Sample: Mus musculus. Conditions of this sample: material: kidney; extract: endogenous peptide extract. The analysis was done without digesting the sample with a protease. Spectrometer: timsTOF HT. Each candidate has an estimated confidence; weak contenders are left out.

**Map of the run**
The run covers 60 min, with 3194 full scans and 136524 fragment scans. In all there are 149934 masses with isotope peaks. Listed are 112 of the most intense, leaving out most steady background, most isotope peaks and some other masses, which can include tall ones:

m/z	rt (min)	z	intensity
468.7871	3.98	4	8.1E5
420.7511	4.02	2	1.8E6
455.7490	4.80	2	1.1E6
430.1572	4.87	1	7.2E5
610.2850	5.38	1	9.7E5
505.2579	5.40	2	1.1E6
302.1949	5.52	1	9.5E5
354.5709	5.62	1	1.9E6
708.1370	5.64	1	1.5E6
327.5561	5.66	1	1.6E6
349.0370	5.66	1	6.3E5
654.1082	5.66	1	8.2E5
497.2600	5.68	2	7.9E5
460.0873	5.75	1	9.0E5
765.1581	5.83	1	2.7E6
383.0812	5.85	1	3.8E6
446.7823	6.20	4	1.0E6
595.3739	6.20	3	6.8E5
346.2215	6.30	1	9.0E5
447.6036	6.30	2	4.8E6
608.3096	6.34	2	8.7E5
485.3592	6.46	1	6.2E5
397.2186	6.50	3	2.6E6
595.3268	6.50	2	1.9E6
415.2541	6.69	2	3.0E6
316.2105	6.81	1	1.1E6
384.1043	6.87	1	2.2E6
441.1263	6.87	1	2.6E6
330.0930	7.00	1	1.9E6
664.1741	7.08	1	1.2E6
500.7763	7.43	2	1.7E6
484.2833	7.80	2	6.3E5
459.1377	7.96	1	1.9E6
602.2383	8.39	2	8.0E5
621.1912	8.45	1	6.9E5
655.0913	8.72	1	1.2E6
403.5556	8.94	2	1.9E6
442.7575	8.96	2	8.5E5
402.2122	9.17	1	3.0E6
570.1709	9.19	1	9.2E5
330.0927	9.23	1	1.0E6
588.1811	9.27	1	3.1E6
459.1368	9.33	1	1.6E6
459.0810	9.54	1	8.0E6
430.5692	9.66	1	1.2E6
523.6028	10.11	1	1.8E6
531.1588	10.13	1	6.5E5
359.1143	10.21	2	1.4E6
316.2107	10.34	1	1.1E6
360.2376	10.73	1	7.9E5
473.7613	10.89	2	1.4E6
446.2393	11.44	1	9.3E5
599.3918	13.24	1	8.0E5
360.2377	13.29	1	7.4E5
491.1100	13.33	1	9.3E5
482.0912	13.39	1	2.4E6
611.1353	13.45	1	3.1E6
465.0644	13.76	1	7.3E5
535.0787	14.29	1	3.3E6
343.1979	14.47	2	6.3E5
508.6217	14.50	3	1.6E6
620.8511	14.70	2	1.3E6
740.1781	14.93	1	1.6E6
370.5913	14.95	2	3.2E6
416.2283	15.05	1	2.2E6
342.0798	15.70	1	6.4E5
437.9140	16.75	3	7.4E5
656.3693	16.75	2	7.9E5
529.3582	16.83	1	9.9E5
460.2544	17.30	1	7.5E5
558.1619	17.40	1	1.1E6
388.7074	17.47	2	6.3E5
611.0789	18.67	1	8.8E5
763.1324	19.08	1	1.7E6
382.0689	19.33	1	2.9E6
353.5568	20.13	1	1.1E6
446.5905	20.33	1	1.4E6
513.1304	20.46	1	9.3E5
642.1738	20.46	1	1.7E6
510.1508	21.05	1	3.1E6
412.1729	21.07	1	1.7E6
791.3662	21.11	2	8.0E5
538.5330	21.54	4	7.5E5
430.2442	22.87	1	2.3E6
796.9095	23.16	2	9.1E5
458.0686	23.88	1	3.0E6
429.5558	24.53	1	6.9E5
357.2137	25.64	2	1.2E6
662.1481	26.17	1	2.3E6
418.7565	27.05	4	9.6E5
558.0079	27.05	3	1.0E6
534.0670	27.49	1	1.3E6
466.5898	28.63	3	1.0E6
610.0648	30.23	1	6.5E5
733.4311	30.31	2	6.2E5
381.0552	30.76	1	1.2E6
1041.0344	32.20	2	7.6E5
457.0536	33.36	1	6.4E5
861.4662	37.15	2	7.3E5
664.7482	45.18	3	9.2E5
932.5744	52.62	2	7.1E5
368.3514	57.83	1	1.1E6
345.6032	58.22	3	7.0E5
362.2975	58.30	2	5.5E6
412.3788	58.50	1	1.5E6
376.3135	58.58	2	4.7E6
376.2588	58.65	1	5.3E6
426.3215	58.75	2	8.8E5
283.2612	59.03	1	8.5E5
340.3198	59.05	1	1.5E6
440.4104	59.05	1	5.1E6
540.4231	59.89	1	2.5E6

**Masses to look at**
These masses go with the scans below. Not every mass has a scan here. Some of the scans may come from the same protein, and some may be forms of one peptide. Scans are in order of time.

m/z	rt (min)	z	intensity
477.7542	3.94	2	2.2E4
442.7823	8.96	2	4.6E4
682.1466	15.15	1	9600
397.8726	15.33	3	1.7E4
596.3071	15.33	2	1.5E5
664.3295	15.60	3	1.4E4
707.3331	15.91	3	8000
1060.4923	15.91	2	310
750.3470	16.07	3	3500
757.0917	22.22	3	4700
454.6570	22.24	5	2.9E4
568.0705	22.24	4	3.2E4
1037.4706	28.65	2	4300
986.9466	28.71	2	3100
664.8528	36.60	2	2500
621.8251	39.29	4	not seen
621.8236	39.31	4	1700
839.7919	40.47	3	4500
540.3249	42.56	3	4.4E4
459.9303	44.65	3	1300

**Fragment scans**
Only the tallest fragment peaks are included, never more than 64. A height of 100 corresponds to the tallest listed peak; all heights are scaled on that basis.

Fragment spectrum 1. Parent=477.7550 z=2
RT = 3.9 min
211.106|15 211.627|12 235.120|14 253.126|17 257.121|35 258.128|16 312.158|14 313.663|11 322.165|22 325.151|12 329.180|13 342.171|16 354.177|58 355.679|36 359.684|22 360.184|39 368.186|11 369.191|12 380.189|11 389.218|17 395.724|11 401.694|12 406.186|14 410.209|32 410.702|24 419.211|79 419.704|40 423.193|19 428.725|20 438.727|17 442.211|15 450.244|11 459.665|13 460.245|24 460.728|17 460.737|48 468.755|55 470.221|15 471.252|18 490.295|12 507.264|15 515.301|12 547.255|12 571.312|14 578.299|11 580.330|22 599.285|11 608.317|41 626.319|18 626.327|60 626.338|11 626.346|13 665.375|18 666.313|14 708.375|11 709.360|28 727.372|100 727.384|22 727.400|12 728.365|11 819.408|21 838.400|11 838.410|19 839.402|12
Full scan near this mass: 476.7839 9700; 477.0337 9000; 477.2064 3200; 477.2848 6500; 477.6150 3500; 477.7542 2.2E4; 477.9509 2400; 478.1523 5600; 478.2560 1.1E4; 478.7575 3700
Sequences that fit:
- VQTGKSPHT (good)
From: Solute carrier family 22 member 1 (Slc22a1, O08966)
Identified fragments: 727.37 y7; 419.21 y8-H2O(2+); 626.33 y6; 354.18 y3; 468.76 precursor-H2O(2+); 608.32 y6-H2O; 419.70 y8-NH3(2+); 355.68 y7-NH3(2+); 257.12 y2; 709.36 y7-H2O; 423.19 y4-H2O; 211.11 b2-NH3; 235.12 int(PH); 312.16 b3-NH3; 329.18 b3; 839.40 y8-NH3 isotope; 838.40 y8-NH3; 313.66 y6(2+); 450.24 int(KSPH); 368.19 b4-H2O

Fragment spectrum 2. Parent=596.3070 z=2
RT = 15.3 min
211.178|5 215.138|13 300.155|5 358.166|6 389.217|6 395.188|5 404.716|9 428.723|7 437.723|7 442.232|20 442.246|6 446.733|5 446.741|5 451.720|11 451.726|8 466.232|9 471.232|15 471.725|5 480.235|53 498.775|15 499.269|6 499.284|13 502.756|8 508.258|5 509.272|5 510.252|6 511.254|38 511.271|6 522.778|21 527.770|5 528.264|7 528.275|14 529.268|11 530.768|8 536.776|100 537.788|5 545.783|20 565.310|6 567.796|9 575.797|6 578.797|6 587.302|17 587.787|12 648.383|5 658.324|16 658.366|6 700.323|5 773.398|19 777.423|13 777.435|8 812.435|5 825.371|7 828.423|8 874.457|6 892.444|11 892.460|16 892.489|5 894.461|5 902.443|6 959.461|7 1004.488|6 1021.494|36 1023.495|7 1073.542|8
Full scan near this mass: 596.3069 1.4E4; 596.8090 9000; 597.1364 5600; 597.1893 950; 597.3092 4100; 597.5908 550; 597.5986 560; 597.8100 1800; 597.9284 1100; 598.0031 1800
Sequences that fit:
- GLEDERKMLT (firm)
From: Cytochrome b-c1 complex subunit 6, mitochondrial (Uqcrh, P99028)
Identified fragments: 536.78 b9(2+); 480.24 b8(2+); 511.25 y8(2+); 1021.49 y8; 587.30 precursor-H2O(2+); 892.46 y7; 471.23 b8-H2O(2+); 215.14 y2-H2O; 777.42 y6; 587.79 precursor-NH3(2+); 567.80 y9(2+); 828.42 b7; 528.26 b9-NH3(2+); 437.72 y7-H2O(2+); 959.46 b8; 874.46 y7-H2O; 1004.49 y8-NH3; 389.22 y6(2+); 446.73 y7(2+); 648.38 y5; 471.73 b8-NH3(2+); 300.16 b3; 527.77 b9-H2O(2+); 700.32 b6

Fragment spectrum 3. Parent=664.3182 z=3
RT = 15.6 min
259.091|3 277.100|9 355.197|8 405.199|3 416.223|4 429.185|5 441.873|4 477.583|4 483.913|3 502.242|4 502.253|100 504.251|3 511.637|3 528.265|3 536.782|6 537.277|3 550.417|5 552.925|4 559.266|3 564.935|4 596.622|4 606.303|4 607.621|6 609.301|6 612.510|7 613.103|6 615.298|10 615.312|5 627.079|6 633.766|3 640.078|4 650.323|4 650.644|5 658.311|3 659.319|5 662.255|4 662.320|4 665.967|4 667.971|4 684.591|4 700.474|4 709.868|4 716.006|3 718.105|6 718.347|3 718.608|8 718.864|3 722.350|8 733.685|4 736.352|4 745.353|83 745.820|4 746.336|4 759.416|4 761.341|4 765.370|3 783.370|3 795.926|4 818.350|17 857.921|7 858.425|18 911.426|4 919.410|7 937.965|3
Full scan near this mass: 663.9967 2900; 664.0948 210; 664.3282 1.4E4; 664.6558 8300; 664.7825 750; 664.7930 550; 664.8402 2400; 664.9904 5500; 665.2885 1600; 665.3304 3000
Sequences that fit:
- GLEDERKMLTGSGDPKEE (good)
From: Cytochrome b-c1 complex subunit 6, mitochondrial (Uqcrh, P99028)
Identified fragments: 502.25 y4; 745.35 b14(2+); 818.35 y8; 277.10 y2; 355.20 int(PKE); 857.92 b16(2+); 919.41 y9; 536.78 b9(2+); 607.62 y16(3+); 659.32 b12(2+); 736.35 b14-H2O(2+); 761.34 y7; 650.32 b12-H2O(2+); 259.09 y2-H2O; 528.27 b9-NH3(2+); 658.31 precursor-H2O(3+); 405.20 y3

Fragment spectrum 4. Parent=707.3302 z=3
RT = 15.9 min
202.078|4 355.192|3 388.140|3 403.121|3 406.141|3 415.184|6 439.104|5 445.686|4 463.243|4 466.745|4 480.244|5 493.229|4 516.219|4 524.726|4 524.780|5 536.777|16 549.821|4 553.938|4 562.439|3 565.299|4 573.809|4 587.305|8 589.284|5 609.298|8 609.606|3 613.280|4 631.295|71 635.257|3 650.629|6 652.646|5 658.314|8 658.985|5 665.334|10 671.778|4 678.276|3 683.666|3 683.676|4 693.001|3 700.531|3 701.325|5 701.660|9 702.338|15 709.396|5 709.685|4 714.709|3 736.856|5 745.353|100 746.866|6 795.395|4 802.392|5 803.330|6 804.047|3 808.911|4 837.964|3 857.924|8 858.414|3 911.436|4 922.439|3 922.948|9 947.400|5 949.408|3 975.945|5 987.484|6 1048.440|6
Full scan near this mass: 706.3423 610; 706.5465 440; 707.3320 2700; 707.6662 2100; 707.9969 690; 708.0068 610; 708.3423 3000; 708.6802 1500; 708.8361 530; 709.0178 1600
Compared with scan 3, this peptide measures about 129.04 Da heavier. Recurring here: that scan's b9(2+), b14(2+) and b16(2+). Shifted by that mass, divided by the ion's charge: that scan's y2 to 406.14 (y3 here), y4 to 631.30 (y5 here), y8 to 947.40 (y9 here), y9 to 1048.44 (y10 here), y16(3+) to 650.63 (y17(3+) here).
Sequences that fit:
- GLEDERKMLTGSGDPKEEE (good)
From: Cytochrome b-c1 complex subunit 6, mitochondrial (Uqcrh, P99028)
Identified fragments: 745.35 b14(2+); 631.30 y5; 536.78 b9(2+); 701.66 precursor-NH3(3+); 587.31 b10(2+); 857.92 b16(2+); 803.33 y7; 415.18 b4; 650.63 y17(3+); 1048.44 y10; 701.33 precursor-H2O(3+); 947.40 y9; 524.73 y10(2+); 613.28 y5-H2O; 445.69 y8(2+); 516.22 y10-NH3(2+); 406.14 y3; 388.14 y3-H2O; 922.44 b17(2+)

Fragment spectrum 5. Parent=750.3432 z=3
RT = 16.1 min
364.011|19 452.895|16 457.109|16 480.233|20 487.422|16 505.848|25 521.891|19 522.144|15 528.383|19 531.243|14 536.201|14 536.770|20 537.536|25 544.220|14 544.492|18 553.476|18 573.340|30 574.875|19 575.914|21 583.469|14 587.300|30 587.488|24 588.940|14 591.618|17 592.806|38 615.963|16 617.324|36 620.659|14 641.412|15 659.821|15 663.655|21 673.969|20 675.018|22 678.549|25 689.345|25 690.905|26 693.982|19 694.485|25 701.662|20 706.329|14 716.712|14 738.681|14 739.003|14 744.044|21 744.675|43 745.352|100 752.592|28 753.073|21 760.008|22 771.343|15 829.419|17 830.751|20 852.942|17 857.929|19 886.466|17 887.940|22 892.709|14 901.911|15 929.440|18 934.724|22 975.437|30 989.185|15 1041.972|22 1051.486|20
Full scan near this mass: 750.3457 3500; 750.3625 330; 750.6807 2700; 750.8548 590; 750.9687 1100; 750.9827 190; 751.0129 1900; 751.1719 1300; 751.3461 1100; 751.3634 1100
Compared with scan 4, the neutral mass is about 129.04 Da heavier. Recurring here: that scan's b9(2+), b10(2+), b14(2+) and b16(2+). Shifted by that mass: scan 4's b4 to 544.22 (b5 here).
Sequences that fit:
- GLEDERKMLTGSGDPKEEEE (good)
From: Cytochrome b-c1 complex subunit 6, mitochondrial (Uqcrh, P99028)
Identified fragments: 745.35 b14(2+); 744.68 precursor-NH3(3+); 975.44 y17(2+); 587.30 b10(2+); 536.77 b9(2+); 1051.49 b19(2+); 480.23 b8(2+); 857.93 b16(2+); 544.22 b5

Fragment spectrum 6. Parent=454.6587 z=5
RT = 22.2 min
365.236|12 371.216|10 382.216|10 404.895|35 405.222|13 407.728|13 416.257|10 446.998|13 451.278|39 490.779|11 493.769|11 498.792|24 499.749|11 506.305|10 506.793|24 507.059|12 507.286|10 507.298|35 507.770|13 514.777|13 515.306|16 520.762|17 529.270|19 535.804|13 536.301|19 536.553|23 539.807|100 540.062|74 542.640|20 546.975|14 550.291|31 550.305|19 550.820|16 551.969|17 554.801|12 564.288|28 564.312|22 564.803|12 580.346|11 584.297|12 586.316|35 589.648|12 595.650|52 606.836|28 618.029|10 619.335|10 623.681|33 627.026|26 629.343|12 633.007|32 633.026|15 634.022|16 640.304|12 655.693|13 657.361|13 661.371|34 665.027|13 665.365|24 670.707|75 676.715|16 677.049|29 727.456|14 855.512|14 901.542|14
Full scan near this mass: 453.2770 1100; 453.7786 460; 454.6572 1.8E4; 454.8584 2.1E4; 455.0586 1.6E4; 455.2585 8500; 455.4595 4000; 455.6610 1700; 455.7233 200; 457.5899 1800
Sequences that fit:
- [+42.0106]-AMNGRARKEAIQATARELLK (good)
From: Aspartyl aminopeptidase (Dnpep, Q9Z2W0)
Identified fragments: 670.71 b18(3+); 451.28 y8(2+); 633.01 b17(3+); 564.29 b10(2+); 506.79 y9-NH3(2+); 515.31 y9(2+); 901.54 y8; 365.24 y6(2+); 506.31 y9-H2O(2+)

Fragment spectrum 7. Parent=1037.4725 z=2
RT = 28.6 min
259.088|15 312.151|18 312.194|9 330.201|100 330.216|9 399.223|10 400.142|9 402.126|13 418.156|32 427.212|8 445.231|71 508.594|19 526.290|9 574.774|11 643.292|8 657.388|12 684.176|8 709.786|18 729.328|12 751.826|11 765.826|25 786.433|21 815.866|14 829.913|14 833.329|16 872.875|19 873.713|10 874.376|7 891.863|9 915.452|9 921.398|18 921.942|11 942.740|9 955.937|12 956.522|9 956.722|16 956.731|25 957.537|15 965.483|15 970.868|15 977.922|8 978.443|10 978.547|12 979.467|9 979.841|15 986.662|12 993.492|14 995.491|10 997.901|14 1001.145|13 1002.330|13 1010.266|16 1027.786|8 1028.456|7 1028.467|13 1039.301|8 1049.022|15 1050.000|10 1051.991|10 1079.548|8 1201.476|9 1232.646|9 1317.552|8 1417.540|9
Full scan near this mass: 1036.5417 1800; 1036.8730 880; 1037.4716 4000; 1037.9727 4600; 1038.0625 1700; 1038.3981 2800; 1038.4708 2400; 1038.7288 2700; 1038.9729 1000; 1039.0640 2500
Sequences that fit:
- TGSGDPKEEEEEELVDPLT (firm)
From: Cytochrome b-c1 complex subunit 6, mitochondrial (Uqcrh, P99028)
Identified fragments: 330.20 y3; 445.23 y4; 418.16 b5; 765.83 b14(2+); 786.43 y7; 872.88 b16(2+); 921.40 b17(2+); 1028.47 precursor-H2O(2+); 657.39 y6; 978.44 y18-NH3(2+); 400.14 b5-H2O; 915.45 y8; 526.29 y5-H2O; 312.19 y3-H2O; 1417.54 b13; 427.21 y4-H2O; 643.29 b7

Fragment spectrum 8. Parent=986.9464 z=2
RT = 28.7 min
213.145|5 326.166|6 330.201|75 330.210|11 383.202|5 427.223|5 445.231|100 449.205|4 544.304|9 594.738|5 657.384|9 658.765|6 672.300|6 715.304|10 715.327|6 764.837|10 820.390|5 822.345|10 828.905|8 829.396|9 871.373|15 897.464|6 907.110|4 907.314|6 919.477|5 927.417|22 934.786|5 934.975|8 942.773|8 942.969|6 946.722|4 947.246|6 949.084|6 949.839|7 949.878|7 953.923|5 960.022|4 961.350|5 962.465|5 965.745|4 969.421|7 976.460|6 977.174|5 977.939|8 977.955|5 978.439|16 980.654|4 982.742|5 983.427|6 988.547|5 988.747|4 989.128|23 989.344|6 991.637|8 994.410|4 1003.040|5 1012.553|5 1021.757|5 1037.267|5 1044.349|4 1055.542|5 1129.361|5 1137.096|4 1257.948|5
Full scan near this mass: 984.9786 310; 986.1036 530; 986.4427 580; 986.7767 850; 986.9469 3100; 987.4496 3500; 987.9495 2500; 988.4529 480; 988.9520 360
Relative to scan 7, the neutral mass is about 101.05 Da lighter. Shared peaks include scan 7's y3, y4 and y6. Shifted by that mass, divided by the ion's charge: that scan's b14(2+) to 715.30 (b13(2+) here), b16(2+) to 822.35 (b15(2+) here).
Sequences that fit:
- GSGDPKEEEEEELVDPLT (good)
From: Cytochrome b-c1 complex subunit 6, mitochondrial (Uqcrh, P99028)
Identified fragments: 445.23 y4; 330.20 y3; 927.42 b17(2+); 978.44 precursor-NH3(2+); 715.30 b13(2+); 764.84 b14(2+); 822.35 b15(2+); 657.38 y6; 544.30 y5; 977.94 precursor-H2O(2+); 828.91 y14(2+); 897.46 y8-H2O; 658.77 b12(2+); 820.39 y14-NH3(2+); 427.22 y4-H2O

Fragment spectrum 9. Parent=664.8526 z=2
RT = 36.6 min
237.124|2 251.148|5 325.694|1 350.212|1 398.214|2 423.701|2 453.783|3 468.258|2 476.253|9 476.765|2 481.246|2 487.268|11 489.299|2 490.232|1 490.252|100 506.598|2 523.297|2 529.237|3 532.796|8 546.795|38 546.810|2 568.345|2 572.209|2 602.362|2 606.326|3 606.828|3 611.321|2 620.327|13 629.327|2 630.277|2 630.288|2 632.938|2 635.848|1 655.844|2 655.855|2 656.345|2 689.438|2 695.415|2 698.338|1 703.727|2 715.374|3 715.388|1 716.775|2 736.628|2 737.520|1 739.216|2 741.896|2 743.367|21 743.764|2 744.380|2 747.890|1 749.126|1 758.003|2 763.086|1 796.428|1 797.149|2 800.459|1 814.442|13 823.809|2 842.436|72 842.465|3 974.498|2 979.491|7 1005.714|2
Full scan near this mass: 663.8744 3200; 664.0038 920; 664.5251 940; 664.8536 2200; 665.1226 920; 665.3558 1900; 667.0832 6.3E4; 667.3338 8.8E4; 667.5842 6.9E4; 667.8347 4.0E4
Sequences that fit:
- [+42.0106]-SQRDTLVHLFA (firm)
From: Solute carrier family 25 member 36 (Slc25a36, Q922G0)
Identified fragments: 490.25 b8(2+); 842.44 b7; 546.80 b9(2+); 743.37 b6; 814.44 a7; 620.33 b10(2+); 487.27 y4; 979.49 b8; 251.15 int(HL); 715.37 a6; 529.24 b4; 630.29 b5; 656.35 precursor-NH3(2+); 655.84 precursor-H2O(2+); 481.25 b8-H2O(2+); 611.32 b10-H2O(2+); 237.12 y2; 350.21 y3; 800.46 y7

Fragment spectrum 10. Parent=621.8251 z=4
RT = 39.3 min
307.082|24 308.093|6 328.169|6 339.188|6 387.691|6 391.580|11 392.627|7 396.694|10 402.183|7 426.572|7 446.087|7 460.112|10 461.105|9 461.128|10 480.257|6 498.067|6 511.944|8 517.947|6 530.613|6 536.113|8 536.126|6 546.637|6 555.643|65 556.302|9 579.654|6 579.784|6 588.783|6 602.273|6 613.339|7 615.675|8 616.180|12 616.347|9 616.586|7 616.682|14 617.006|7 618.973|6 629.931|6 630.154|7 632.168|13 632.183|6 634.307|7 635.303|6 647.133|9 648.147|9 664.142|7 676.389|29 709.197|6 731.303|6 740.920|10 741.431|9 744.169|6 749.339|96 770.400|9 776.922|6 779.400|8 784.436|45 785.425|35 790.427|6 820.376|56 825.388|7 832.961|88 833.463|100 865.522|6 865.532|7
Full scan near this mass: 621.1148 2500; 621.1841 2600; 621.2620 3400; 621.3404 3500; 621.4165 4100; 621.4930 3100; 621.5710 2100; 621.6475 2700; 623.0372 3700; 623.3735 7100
Sequences that fit:
- FRWSGDAPSELLRKFRNYEI (good)
From: DnaJ homolog subfamily C member 12 (Dnajc12, Q9R022)
Identified fragments: 833.46 y13(2+) isotope; 749.34 b6; 832.96 y13(2+); 555.64 y13(3+); 820.38 b7; 784.44 y12(2+); 740.92 y11(2+); 402.18 b7-NH3(2+); 634.31 b5

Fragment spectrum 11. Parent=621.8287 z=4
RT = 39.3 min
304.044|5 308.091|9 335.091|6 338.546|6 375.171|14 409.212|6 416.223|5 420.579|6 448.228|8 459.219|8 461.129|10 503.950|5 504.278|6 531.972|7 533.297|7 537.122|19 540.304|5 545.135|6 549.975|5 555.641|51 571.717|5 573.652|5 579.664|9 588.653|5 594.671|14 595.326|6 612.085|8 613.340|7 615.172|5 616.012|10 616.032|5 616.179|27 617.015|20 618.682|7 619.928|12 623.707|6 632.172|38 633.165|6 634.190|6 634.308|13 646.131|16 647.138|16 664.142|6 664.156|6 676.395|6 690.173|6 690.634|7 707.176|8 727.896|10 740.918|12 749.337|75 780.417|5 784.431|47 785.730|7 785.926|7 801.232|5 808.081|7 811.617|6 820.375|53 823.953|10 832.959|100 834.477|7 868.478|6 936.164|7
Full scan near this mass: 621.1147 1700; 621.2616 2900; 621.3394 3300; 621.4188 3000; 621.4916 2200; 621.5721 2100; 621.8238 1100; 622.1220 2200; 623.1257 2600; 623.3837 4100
Same precursor as scan 10 and at about the same time. Recurring here: that scan's b5, b6, b7, y11(2+), y12(2+), y13(2+) and y13(3+).
Sequences that fit:
- FRWSGDAPSELLRKFRNYEI (good)
From: DnaJ homolog subfamily C member 12 (Dnajc12, Q9R022)
Identified fragments: 832.96 y13(2+); 749.34 b6; 820.38 b7; 555.64 y13(3+); 784.43 y12(2+); 375.17 b6(2+); 634.31 b5; 740.92 y11(2+); 823.95 y13-H2O(2+); 459.22 b8(2+); 676.40 y10(2+); 868.48 y14(2+); 540.30 int(PSELL)

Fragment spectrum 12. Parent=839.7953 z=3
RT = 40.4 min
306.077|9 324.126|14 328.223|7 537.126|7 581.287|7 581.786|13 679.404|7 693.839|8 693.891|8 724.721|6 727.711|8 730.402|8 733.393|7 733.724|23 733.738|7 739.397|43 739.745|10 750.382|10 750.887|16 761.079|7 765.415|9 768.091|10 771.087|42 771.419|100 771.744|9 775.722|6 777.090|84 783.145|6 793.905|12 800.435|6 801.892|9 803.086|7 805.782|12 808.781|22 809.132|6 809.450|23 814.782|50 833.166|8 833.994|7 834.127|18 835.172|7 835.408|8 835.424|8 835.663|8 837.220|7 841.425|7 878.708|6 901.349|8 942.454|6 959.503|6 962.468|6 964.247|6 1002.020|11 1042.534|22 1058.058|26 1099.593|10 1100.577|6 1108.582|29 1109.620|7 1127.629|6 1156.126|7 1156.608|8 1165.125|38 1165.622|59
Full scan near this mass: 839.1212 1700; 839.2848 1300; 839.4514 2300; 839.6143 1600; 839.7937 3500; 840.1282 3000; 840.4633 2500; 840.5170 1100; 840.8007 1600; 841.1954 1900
Sequences that fit:
- [+42.0106]-SHGPSPRLAESPQLSKSSLLTILG (good)
From: Coiled-coil domain-containing protein 102A (Ccdc102a, Q3TMW1)
Identified fragments: 1165.62 b22(2+) isotope; 1165.13 b22(2+); 1108.58 b21(2+); 1058.06 b20(2+); 750.89 b14(2+) isotope; 324.13 b3; 750.38 b14(2+); 1156.61 b22-NH3(2+); 693.84 b13(2+); 581.29 b11(2+); 1156.13 b22-H2O(2+)

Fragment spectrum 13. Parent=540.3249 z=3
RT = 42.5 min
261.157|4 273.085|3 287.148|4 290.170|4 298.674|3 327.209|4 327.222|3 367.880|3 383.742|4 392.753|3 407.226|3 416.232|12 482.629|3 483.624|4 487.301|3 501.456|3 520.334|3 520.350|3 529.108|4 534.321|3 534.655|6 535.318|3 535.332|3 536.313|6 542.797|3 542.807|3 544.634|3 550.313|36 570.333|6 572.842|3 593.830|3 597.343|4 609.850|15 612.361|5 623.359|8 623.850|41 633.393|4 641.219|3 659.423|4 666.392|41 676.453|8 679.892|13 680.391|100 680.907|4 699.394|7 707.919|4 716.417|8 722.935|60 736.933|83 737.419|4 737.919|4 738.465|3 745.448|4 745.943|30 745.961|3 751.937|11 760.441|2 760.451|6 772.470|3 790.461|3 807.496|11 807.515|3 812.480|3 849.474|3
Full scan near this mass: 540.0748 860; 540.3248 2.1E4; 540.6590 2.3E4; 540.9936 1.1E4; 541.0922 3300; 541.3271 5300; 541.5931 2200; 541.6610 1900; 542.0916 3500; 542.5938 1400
Sequences that fit:
- VARVWSLMRFLIK (firm)
From: MICOS complex subunit MIC13 (Micos13, Q8R404)
Identified fragments: 680.39 b11(2+); 736.93 b12(2+); 623.85 b10(2+); 550.31 b9(2+); 807.50 y6; 751.94 y12-NH3(2+); 716.42 y11-NH3(2+); 676.45 y5; 699.39 b6; 760.45 y12(2+); 534.66 precursor-NH3(3+); 612.36 b5; 659.42 y5-NH3; 483.62 y11(3+); 597.34 y9(2+); 812.48 b7; 520.35 y4; 790.46 y6-NH3; 534.32 precursor-H2O(3+)

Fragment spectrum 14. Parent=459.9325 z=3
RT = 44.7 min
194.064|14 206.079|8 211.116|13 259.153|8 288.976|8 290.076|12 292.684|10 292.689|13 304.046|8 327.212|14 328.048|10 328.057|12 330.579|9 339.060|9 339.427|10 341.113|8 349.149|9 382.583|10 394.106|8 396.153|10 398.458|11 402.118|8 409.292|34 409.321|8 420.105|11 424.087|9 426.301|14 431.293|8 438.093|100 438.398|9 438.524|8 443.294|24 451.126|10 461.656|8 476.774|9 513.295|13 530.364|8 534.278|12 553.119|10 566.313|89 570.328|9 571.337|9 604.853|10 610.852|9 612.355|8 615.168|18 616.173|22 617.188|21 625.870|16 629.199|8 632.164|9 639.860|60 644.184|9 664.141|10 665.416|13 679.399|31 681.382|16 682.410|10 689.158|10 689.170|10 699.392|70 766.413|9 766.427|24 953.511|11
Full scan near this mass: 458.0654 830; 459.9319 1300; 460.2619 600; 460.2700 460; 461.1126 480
Relative to scan 13, this peptide measures about 241.18 Da lighter. Recurring here: that scan's b5 and b6. Shifted by that mass, divided by the ion's charge: that scan's y6 to 566.31 (y4 here), y12(2+) to 639.86 (y10(2+) here).
Sequences that fit:
- VARVWSLMRFL (firm)
From: MICOS complex subunit MIC13 (Micos13, Q8R404)
Identified fragments: 566.31 y4; 699.39 b6; 639.86 y10(2+); 679.40 y5; 766.43 y6; 681.38 b6-H2O; 327.21 b3; 513.30 int(ARVW); 612.36 b5

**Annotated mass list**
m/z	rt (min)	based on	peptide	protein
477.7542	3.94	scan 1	VQTGKSPHT	Slc22a1
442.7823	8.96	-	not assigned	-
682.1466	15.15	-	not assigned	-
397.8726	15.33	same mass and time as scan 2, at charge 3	GLEDERKMLT	Uqcrh
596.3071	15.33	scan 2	GLEDERKMLT	Uqcrh
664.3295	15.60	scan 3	GLEDERKMLTGSGDPKEE	Uqcrh
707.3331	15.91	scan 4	GLEDERKMLTGSGDPKEEE	Uqcrh
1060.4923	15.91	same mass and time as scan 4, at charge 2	GLEDERKMLTGSGDPKEEE	Uqcrh
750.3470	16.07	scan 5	GLEDERKMLTGSGDPKEEEE	Uqcrh
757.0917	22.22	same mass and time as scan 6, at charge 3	[+42.0106]-AMNGRARKEAIQATARELLK	Dnpep
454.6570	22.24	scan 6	[+42.0106]-AMNGRARKEAIQATARELLK	Dnpep
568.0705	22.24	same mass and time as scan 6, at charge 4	[+42.0106]-AMNGRARKEAIQATARELLK	Dnpep
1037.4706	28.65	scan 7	TGSGDPKEEEEEELVDPLT	Uqcrh
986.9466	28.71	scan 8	GSGDPKEEEEEELVDPLT	Uqcrh
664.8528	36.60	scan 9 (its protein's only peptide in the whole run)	[+42.0106]-SQRDTLVHLFA	Slc25a36 (rests on one peptide)
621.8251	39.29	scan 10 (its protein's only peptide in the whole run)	FRWSGDAPSELLRKFRNYEI	Dnajc12 (rests on one peptide)
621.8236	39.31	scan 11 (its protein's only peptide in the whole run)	FRWSGDAPSELLRKFRNYEI	Dnajc12 (rests on one peptide)
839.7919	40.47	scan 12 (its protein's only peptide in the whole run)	[+42.0106]-SHGPSPRLAESPQLSKSSLLTILG	Ccdc102a (rests on one peptide)
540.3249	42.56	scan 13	VARVWSLMRFLIK	Micos13
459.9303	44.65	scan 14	VARVWSLMRFL	Micos13

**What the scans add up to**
- Scans 2, 3, 4, 5, 7 and 8: 6 peptides of Cytochrome b-c1 complex subunit 6, mitochondrial (Uqcrh, P99028). These scans cover residues 2-29 of its 89 residues.
- Scans 13 and 14: 2 peptides of MICOS complex subunit MIC13 (Micos13, Q8R404). These scans cover residues 2-14 of its 119 residues.